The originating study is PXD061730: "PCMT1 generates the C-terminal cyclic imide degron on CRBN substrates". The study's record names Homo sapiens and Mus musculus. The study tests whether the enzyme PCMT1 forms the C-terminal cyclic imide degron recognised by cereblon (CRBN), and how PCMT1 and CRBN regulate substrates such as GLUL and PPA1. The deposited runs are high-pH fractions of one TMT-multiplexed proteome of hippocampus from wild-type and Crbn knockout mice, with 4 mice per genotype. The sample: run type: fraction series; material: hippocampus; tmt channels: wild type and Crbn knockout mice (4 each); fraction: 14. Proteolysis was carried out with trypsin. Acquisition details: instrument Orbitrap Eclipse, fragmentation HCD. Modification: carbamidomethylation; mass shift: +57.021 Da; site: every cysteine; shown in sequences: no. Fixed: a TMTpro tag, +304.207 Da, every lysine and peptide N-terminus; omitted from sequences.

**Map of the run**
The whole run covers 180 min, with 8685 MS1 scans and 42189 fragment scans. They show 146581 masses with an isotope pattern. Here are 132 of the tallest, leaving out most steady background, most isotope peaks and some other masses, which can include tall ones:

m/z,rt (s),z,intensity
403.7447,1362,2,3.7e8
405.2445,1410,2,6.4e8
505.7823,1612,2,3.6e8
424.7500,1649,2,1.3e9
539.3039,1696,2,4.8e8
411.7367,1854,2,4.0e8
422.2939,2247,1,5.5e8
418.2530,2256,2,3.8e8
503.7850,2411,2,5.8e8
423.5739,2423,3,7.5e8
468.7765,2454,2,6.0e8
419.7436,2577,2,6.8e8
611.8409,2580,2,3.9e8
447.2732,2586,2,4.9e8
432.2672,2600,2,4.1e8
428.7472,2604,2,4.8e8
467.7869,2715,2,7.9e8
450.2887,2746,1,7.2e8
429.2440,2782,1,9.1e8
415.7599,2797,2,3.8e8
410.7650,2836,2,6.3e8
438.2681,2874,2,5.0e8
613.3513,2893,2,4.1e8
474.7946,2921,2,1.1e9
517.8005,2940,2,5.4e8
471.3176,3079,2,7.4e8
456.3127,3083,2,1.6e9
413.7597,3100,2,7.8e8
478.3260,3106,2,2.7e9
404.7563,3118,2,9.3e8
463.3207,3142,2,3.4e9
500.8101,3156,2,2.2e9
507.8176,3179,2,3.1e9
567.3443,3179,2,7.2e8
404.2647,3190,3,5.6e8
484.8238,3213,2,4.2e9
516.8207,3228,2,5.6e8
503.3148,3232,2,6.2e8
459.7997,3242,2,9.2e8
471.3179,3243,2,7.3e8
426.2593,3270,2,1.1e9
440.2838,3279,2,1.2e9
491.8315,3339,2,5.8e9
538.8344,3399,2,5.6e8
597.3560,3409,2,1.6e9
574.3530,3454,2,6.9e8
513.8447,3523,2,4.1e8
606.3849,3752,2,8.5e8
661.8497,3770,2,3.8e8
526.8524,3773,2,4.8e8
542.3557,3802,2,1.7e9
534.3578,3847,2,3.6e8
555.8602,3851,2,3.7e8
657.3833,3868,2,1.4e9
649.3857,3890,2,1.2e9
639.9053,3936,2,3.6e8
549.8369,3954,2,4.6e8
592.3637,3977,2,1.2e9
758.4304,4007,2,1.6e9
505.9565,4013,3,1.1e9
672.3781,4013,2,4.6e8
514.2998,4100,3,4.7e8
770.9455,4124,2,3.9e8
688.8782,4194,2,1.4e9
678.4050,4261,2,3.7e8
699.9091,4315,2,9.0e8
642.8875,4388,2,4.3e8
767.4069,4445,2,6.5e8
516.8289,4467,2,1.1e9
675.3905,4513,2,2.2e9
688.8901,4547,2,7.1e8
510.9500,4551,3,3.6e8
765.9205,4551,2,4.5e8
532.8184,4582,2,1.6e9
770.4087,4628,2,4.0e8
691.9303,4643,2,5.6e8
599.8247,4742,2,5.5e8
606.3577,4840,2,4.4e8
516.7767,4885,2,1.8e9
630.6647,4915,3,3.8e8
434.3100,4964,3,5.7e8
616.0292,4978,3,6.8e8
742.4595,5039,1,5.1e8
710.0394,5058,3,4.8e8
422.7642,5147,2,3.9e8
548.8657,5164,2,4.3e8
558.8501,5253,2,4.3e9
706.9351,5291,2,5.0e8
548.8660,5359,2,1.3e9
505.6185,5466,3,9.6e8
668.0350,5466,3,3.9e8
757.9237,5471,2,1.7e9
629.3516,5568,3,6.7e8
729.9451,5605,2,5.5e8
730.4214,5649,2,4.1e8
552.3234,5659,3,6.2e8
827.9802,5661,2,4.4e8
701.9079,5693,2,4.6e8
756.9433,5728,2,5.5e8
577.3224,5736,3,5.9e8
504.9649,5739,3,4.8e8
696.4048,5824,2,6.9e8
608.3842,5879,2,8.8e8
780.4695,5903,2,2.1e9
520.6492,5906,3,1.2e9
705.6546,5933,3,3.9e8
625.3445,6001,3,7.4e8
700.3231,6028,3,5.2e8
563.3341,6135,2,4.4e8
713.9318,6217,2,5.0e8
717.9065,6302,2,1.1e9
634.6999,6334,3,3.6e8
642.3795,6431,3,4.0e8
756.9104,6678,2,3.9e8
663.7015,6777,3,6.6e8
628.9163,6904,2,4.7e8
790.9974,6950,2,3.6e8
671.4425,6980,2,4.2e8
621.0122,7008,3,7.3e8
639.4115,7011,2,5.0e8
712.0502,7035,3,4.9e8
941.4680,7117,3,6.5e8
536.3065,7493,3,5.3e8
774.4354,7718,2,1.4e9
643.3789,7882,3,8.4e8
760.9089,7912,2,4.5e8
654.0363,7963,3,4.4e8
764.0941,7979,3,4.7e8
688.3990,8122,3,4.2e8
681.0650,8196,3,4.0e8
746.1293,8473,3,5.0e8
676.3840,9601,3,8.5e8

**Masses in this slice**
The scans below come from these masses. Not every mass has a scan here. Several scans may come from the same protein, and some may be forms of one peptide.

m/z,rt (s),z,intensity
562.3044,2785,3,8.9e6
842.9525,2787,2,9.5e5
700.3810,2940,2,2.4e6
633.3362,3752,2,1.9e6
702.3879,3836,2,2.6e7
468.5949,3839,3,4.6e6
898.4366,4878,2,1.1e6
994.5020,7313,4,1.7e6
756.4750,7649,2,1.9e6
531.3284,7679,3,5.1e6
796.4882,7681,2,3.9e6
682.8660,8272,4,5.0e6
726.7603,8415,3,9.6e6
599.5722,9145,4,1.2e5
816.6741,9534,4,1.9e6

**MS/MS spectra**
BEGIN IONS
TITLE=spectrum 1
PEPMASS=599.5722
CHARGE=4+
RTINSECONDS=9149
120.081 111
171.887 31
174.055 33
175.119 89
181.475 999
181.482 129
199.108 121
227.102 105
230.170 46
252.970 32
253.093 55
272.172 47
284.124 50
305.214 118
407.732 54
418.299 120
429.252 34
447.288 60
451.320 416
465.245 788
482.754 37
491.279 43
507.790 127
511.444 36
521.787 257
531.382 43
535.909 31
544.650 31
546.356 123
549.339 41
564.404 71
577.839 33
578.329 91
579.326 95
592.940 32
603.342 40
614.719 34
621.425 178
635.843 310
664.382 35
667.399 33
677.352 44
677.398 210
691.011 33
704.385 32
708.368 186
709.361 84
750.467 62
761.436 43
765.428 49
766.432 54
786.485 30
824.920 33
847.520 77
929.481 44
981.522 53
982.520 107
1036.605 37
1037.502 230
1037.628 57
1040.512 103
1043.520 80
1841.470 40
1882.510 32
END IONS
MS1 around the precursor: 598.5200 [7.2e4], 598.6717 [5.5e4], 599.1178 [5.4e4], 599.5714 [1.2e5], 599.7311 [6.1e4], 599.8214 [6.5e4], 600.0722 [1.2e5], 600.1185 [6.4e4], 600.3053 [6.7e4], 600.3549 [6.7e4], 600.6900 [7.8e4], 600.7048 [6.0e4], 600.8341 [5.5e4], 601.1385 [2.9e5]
Suggested sequence: AAVMHDILDM(ox)MPEGIK (0.90); AAVMHDILDMM(ox)PEGIK (0.05)
The peaks do not settle the modification site.
Protein: Pre-mRNA-processing-splicing factor 8 (Prpf8, Q99PV0)
Fragment assignments (top candidate): 451.320 y1 | 564.404 y2 | 621.425 y3 | 750.467 y4 | 847.520 y5 | 677.352 y9^2+ | 447.288 b2 | 546.356 b3 | 677.398 b4 | 407.732 b5^2+ | 929.481 b6 | 465.245 b6^2+ | 521.787 b7^2+ | 578.329 b8^2+ | 635.843 b9^2+ | 709.361 b10^2+ | 199.108 internal-PE-CO | 227.102 internal-PE | 253.093 internal-HD | 284.124 internal-PEG | 305.214 intact tag

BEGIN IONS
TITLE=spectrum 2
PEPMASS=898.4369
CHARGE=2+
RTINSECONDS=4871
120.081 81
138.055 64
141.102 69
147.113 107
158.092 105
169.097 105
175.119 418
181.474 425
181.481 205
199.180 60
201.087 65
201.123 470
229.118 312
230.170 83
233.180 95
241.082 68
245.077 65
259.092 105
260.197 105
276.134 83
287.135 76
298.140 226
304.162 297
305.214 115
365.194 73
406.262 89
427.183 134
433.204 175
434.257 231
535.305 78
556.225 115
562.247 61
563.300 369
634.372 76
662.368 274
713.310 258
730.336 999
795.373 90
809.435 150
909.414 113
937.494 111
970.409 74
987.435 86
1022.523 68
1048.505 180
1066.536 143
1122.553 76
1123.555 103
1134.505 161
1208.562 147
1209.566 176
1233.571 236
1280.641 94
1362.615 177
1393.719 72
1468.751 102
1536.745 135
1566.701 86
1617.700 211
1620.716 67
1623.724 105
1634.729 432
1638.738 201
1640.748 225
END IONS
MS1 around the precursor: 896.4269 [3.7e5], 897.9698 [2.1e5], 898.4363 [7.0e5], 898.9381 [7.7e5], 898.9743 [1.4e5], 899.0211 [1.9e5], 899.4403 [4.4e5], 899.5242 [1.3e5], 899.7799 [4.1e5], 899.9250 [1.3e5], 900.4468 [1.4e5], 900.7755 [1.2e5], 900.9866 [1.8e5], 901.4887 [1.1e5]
Suggested sequence: EEVFQEPAEEER (0.99)
Protein: RNA-binding protein 27 (Rbm27, Q5SFM8)
Fragment assignments: 175.119 y1 | 304.162 y2 | 433.204 y3 | 562.247 y4 | 730.336 y6 | 987.435 y8 | 1134.505 y9 | 1233.571 y10 | 1362.615 y11 | 434.257 b1 | 563.300 b2 | 662.368 b3 | 809.435 b4 | 937.494 b5 | 1066.536 b6 | 158.092 y1-NH3 | 287.135 y2-NH3 | 713.310 y6-NH3 | 970.409 y8-NH3 | 406.262 a1 | 535.305 a2 | 634.372 a3 | 141.102 internal-PA-CO | 169.097 internal-PA | 201.087 internal-AE | 201.123 internal-EV-CO | 229.118 internal-EV | 241.082 internal-EE-H2O | 259.092 internal-EE | 276.134 internal-FQ | 298.140 internal-EPA | 427.183 internal-EPAE | 556.225 internal-PAEEE | 120.081 Imm-F | 305.214 intact tag

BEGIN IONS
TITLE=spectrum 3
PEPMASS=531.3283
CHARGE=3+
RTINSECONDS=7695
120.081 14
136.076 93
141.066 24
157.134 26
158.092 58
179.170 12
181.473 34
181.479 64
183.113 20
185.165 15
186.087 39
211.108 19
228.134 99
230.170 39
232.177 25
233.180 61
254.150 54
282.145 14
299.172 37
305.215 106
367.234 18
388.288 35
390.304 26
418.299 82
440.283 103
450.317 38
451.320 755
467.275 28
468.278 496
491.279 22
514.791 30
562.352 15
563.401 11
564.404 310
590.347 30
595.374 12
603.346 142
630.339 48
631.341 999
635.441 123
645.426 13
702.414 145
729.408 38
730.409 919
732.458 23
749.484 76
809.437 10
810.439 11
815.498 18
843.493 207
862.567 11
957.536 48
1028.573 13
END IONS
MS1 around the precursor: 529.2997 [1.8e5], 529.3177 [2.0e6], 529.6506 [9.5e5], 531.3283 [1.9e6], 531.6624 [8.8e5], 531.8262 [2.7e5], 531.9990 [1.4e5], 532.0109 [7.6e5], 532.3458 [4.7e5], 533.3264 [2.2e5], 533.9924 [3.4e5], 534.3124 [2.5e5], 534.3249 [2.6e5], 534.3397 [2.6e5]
Suggested sequence: YYVLNALK (0.99)
Protein: Pre-mRNA-processing-splicing factor 8 (Prpf8, Q99PV0)
Fragment assignments: 451.320 y1 | 564.404 y2 | 635.441 y3 | 749.484 y4 | 862.567 y5 | 468.278 b1 | 631.341 b2 | 730.409 b3 | 843.493 b4 | 957.536 b5 | 1028.573 b6 | 732.458 y4-NH3 | 440.283 a1 | 603.346 a2 | 702.414 a3 | 815.498 a4 | 158.092 internal-NA-CO | 186.087 internal-NA | 228.134 internal-LN | 299.172 internal-LNA | 136.076 Imm-Y | 305.215 intact tag

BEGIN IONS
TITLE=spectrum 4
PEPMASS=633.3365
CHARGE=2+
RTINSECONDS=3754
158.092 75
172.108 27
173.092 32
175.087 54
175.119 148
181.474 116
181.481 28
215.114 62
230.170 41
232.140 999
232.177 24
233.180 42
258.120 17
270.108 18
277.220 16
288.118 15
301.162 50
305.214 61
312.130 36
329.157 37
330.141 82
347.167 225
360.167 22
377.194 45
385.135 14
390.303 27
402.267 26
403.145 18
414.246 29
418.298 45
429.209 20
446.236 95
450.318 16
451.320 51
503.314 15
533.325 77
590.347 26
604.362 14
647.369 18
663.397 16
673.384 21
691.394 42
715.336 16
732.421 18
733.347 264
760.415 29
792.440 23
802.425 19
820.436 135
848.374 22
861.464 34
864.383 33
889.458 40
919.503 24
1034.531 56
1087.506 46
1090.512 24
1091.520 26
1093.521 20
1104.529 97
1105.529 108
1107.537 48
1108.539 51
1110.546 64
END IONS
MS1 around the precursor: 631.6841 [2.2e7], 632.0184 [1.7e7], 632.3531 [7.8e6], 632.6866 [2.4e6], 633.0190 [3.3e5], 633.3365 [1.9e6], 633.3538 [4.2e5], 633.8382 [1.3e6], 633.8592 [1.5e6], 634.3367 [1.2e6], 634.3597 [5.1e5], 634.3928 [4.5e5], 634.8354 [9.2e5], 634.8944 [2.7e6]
Suggested sequence: LDGTEVN(deam)GR (0.99)
Protein: Serine/arginine-rich splicing factor 4 (Srsf4, Q8VE97)
Fragment assignments: 175.119 y1 | 232.140 y2 | 347.167 y3 | 446.236 y4 | 733.347 y7 | 848.374 y8 | 418.298 b1 | 533.325 b2 | 590.347 b3 | 691.394 b4 | 820.436 b5 | 919.503 b6 | 1034.531 b7 | 158.092 y1-NH3 | 215.114 y2-NH3 | 329.157 y3-H2O | 330.141 y3-NH3 | 429.209 y4-NH3 | 715.336 y7-H2O | 673.384 b4-H2O | 802.425 b5-H2O | 390.303 a1 | 663.397 a4 | 792.440 a5 | 270.108 internal-GTE-H2O | 288.118 internal-GTE | 403.145 internal-DGTE | 305.214 intact tag

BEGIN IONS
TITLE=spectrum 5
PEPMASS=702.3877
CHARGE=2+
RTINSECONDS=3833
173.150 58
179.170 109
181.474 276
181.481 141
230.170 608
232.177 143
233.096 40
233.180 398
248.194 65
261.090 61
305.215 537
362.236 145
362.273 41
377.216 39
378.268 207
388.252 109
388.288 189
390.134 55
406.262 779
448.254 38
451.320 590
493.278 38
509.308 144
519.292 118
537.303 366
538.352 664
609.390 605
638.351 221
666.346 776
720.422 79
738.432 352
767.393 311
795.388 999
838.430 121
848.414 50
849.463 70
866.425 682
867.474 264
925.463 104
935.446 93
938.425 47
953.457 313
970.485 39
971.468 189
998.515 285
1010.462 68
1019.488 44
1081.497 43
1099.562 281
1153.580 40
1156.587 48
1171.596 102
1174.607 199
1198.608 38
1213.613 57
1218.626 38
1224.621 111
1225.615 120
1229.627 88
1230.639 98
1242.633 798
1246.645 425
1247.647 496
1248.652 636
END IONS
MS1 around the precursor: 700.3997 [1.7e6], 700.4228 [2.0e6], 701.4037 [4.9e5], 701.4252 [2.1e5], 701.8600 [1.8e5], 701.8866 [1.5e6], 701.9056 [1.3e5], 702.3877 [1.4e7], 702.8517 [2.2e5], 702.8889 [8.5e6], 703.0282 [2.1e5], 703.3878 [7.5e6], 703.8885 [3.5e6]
Suggested sequence: TMEEASK (0.99)
Protein: Glycylpeptide N-tetradecanoyltransferase 1 (Nmt1, O70310)
Fragment assignments: 451.320 y1 | 538.352 y2 | 609.390 y3 | 738.432 y4 | 867.474 y5 | 998.515 y6 | 406.262 b1 | 537.303 b2 | 666.346 b3 | 795.388 b4 | 866.425 b5 | 953.457 b6 | 720.422 y4-H2O | 849.463 y5-H2O | 519.292 b2-H2O | 848.414 b5-H2O | 935.446 b6-H2O | 378.268 a1 | 509.308 a2 | 638.351 a3 | 767.393 a4 | 838.430 a5 | 925.463 a6 | 233.096 internal-ME-CO | 261.090 internal-ME | 390.134 internal-MEE | 305.215 intact tag

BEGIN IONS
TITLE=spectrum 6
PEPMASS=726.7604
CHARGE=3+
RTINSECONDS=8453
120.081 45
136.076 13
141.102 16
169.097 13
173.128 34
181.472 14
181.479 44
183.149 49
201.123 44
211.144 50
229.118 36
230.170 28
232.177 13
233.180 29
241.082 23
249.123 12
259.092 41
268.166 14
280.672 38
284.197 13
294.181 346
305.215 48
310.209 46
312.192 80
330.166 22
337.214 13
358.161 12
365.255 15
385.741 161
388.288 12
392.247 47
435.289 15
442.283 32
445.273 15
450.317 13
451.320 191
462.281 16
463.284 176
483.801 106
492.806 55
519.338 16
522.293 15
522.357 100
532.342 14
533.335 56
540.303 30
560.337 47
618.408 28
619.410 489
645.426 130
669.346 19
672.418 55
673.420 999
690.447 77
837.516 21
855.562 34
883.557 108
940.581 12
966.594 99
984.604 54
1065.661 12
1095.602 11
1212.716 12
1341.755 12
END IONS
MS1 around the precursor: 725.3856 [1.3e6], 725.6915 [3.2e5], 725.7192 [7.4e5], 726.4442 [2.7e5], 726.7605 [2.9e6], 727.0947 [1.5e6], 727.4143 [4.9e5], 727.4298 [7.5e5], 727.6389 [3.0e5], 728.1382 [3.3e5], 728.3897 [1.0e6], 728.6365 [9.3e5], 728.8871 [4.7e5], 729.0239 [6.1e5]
Suggested sequence: SAPLPLTVEEFAPAK (0.99)
Protein: Apoptotic chromatin condensation inducer in the nucleus (Acin1, Q9JIX8)
Fragment assignments: 451.320 y1 | 522.357 y2 | 619.410 y3 | 310.209 y3^2+ | 690.447 y4 | 837.516 y5 | 1095.602 y7 | 392.247 b1 | 463.284 b2 | 560.337 b3 | 673.420 b4 | 883.557 b6 | 984.604 b7 | 1212.716 b9 | 1341.755 b10 | 337.214 y4-NH3^2+ | 445.273 b2-H2O | 966.594 b7-H2O | 1065.661 b8-H2O | 435.289 a2 | 532.342 a3 | 645.426 a4 | 855.562 a6 | 141.102 internal-AP-CO | 169.097 internal-AP | 173.128 internal-TV-CO | 183.149 internal-PL-CO | 201.123 internal-TV | 211.144 internal-PL | 229.118 internal-VE | 241.082 internal-EE-H2O | 259.092 internal-EE | 294.181 internal-PLT-H2O | 312.192 internal-PLT | 330.166 internal-TVE | 358.161 internal-VEE | 540.303 internal-PLTVE | 669.346 internal-PLTVEE | 120.081 Imm-F | 305.215 intact tag

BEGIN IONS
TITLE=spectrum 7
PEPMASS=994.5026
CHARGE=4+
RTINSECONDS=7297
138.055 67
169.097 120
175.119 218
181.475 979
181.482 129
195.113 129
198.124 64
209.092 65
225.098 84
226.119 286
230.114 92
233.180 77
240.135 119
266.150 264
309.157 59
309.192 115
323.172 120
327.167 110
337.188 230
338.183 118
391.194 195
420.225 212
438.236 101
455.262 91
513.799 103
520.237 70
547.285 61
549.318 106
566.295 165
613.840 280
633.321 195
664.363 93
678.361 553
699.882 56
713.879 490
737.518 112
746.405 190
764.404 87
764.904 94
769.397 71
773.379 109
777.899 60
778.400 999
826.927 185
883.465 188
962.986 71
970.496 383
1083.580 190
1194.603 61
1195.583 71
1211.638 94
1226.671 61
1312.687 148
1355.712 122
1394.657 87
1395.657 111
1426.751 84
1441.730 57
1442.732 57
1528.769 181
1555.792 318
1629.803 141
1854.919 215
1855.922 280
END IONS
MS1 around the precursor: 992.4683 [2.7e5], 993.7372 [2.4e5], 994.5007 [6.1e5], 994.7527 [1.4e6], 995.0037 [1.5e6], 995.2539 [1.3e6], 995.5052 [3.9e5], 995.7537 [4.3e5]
Suggested sequence: KCEAEEAEPPAATQPQTSETQISHLLESER (0.99)
Protein: Apoptotic chromatin condensation inducer in the nucleus (Acin1, Q9JIX8)
Fragment assignments: 175.119 y1 | 391.194 y3 | 520.237 y4 | 633.321 y5 | 746.405 y6 | 883.465 y7 | 970.496 y8 | 1083.580 y9 | 1211.638 y10 | 1312.687 y11 | 438.236 y11^3+ | 1441.730 y12 | 1528.769 y13 | 1629.803 y14 | 1854.919 y16 | 737.518 b1 | 513.799 b3^2+ | 549.318 b4^2+ | 1226.671 b5 | 613.840 b5^2+ | 1355.712 b6 | 678.361 b6^2+ | 1426.751 b7 | 713.879 b7^2+ | 1555.792 b8 | 778.400 b8^2+ | 826.927 b9^2+ | 1194.603 y10-NH3 | 769.397 b8-H2O^2+ | 169.097 internal-PA | 195.113 internal-PP | 198.124 internal-QP-CO | 225.098 internal-SH | 226.119 internal-QP | 230.114 internal-TQ | 240.135 internal-PAA | 266.150 internal-PPA | 309.157 internal-TQP-H2O | 327.167 internal-TQP | 337.188 internal-PPAA | 338.183 internal-ISH | 566.295 internal-PPAATQ | 1442.732 y12 isotope | 1855.922 y16 isotope

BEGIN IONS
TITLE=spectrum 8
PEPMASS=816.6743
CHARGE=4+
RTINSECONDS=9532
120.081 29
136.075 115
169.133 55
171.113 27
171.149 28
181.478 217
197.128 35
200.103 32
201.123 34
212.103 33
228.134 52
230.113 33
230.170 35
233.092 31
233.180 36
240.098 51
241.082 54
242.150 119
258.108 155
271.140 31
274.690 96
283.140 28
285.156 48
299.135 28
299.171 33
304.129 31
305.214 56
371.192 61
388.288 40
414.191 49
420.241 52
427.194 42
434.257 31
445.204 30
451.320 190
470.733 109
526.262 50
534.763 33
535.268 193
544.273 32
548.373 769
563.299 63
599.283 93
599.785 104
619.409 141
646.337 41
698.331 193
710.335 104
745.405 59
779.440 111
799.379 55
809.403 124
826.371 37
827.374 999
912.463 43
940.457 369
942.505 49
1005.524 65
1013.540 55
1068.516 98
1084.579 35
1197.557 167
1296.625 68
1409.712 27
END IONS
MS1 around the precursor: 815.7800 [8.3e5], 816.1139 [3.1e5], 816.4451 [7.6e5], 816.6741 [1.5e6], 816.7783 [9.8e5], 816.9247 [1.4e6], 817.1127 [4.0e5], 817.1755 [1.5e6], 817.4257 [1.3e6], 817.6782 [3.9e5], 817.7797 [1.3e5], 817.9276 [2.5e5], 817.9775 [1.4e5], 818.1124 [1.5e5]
Suggested sequence: DDYELQEVIGSGATAVVQAAYCAPK (0.99)
Protein: Serine/threonine-protein kinase OSR1 (Oxsr1, Q6P9R2)
Fragment assignments: 451.320 y1 | 548.373 y2 | 274.690 y2^2+ | 619.409 y3 | 779.440 y4 | 942.505 y5 | 1013.540 y6 | 1084.579 y7 | 420.241 b1 | 535.268 b2 | 698.331 b3 | 827.374 b4 | 940.457 b5 | 1068.516 b6 | 1197.557 b7 | 1296.625 b8 | 1409.712 b9 | 799.379 a4 | 912.463 a5 | 171.113 internal-IG | 200.103 internal-QA | 212.103 internal-GAT-H2O | 228.134 internal-VQ | 230.113 internal-GAT | 240.098 internal-QE-H2O | 242.150 internal-LQ | 258.108 internal-QE | 271.140 internal-QAA | 299.171 internal-VQA | 371.192 internal-ELQ | 136.075 Imm-Y | 305.214 intact tag

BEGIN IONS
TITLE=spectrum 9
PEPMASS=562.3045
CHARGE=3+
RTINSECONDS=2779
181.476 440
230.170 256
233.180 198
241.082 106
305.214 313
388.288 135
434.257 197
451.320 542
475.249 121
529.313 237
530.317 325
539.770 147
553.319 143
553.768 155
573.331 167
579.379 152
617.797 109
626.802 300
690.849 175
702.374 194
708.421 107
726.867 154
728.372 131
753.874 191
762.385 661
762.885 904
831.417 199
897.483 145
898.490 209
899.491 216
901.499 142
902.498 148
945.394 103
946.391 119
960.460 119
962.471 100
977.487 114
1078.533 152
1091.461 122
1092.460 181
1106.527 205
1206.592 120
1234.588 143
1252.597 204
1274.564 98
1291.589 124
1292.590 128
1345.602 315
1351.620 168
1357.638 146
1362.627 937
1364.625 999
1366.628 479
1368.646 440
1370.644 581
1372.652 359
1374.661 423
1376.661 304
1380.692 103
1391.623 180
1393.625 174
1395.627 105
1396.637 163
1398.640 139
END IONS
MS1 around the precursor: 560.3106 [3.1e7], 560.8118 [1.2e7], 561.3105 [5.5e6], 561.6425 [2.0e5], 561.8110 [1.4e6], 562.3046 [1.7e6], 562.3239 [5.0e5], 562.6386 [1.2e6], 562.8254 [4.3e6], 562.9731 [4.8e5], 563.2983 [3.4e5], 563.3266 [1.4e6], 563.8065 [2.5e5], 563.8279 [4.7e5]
Suggested sequence: EREEEEQK (0.99)
Protein: Apoptotic chromatin condensation inducer in the nucleus (Acin1, Q9JIX8) (or a close relative)
Fragment assignments: 451.320 y1 | 579.379 y2 | 708.421 y3 | 434.257 b1 | 977.487 b5 | 1106.527 b6 | 553.768 b6^2+ | 1234.588 b7 | 617.797 b7^2+ | 539.770 y6-NH3^2+ | 573.331 b2-NH3 | 702.374 b3-NH3 | 831.417 b4-NH3 | 960.460 b5-NH3 | 1078.533 a6 | 1206.592 a7 | 305.214 intact tag

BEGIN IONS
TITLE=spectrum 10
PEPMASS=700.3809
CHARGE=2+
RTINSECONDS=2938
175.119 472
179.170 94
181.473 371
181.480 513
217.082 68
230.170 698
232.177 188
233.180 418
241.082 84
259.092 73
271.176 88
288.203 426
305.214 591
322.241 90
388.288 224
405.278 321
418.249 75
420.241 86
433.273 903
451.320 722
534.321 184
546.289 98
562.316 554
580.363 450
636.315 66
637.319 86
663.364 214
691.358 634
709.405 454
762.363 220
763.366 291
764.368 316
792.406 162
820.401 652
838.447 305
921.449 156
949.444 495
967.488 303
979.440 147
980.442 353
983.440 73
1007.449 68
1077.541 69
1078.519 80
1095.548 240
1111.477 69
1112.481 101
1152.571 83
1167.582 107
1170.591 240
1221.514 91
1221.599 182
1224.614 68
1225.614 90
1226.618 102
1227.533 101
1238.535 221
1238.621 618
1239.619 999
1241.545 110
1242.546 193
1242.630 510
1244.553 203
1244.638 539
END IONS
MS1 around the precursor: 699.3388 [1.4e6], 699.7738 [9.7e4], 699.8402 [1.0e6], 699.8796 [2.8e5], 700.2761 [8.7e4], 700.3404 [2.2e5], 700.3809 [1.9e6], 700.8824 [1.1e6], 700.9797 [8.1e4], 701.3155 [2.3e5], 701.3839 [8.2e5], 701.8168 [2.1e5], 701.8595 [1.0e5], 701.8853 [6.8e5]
Suggested sequence: GAEEEEK (0.70)
Protein: Apoptotic chromatin condensation inducer in the nucleus (Acin1, Q9JIX8) (or a close relative), if the peptide is right
Fragment assignments: 451.320 y1 | 580.363 y2 | 709.405 y3 | 838.447 y4 | 967.488 y5 | 433.273 b2 | 562.316 b3 | 691.358 b4 | 820.401 b5 | 949.444 b6 | 405.278 a2 | 534.321 a3 | 663.364 a4 | 792.406 a5 | 921.449 a6 | 305.214 intact tag

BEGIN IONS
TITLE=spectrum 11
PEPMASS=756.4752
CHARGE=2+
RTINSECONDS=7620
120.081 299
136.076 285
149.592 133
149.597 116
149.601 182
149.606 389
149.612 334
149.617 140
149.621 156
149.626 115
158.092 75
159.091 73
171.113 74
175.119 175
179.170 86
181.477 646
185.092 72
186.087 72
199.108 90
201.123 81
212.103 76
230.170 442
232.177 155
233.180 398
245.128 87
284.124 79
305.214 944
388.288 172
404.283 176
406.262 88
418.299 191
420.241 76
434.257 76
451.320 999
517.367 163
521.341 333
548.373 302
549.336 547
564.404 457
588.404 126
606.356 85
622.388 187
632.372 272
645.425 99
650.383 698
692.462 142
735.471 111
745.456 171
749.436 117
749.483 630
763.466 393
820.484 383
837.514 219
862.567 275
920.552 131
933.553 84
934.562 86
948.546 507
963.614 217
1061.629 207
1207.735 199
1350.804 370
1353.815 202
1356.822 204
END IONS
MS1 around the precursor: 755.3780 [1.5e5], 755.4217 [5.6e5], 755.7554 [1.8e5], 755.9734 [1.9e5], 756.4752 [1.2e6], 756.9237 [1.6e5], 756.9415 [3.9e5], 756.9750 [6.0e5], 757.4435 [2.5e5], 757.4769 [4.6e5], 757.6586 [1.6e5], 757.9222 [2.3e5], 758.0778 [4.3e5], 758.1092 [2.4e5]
Suggested sequence: PFTLGQLK (0.99)
Protein: Apoptotic chromatin condensation inducer in the nucleus (Acin1, Q9JIX8)
Fragment assignments: 451.320 y1 | 564.404 y2 | 692.462 y3 | 749.483 y4 | 862.567 y5 | 963.614 y6 | 549.336 b2 | 650.383 b3 | 763.466 b4 | 820.484 b5 | 948.546 b6 | 1061.629 b7 | 632.372 b3-H2O | 745.456 b4-H2O | 521.341 a2 | 622.388 a3 | 735.471 a4 | 920.552 a6 | 158.092 internal-GQ-CO | 171.113 internal-LG | 186.087 internal-GQ | 120.081 Imm-F | 305.214 intact tag

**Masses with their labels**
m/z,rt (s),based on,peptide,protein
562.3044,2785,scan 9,EREEEEQK,Acin1 (or a close relative)
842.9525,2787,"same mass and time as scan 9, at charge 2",EREEEEQK,Acin1 (or a close relative)
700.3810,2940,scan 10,GAEEEEK (uncertain),"Acin1 (or a close relative), if the peptide is right"
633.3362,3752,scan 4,LDGTEVN(deam)GR,Srsf4
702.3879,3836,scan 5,TMEEASK,Nmt1
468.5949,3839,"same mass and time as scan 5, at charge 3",TMEEASK,Nmt1
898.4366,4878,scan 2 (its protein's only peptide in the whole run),EEVFQEPAEEER,Rbm27 (rests on one peptide)
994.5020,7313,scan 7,KCEAEEAEPPAATQPQTSETQISHLLESER,Acin1
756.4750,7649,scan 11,PFTLGQLK,Acin1
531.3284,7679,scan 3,YYVLNALK,Prpf8
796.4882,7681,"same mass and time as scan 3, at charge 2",YYVLNALK,Prpf8
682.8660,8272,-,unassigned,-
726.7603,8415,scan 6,SAPLPLTVEEFAPAK,Acin1
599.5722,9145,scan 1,AAVMHDILDM(ox)MPEGIK (site uncertain),Prpf8
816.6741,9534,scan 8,DDYELQEVIGSGATAVVQAAYCAPK,Oxsr1

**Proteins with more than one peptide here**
- Scans 1 and 3: 2 peptides of Pre-mRNA-processing-splicing factor 8 (Prpf8, Q99PV0). These scans cover residues 453-460 and 687-702 of its 2335 residues.
- Scans 6, 7, 9 and 11: 4 peptides of Apoptotic chromatin condensation inducer in the nucleus (Acin1, Q9JIX8). These scans cover residues 526-540, 732-761, 1021-1028 and 1253-1260 of its 1338 residues. 1 of the peptides could also come from a close relative. Scan 10 may belong here too.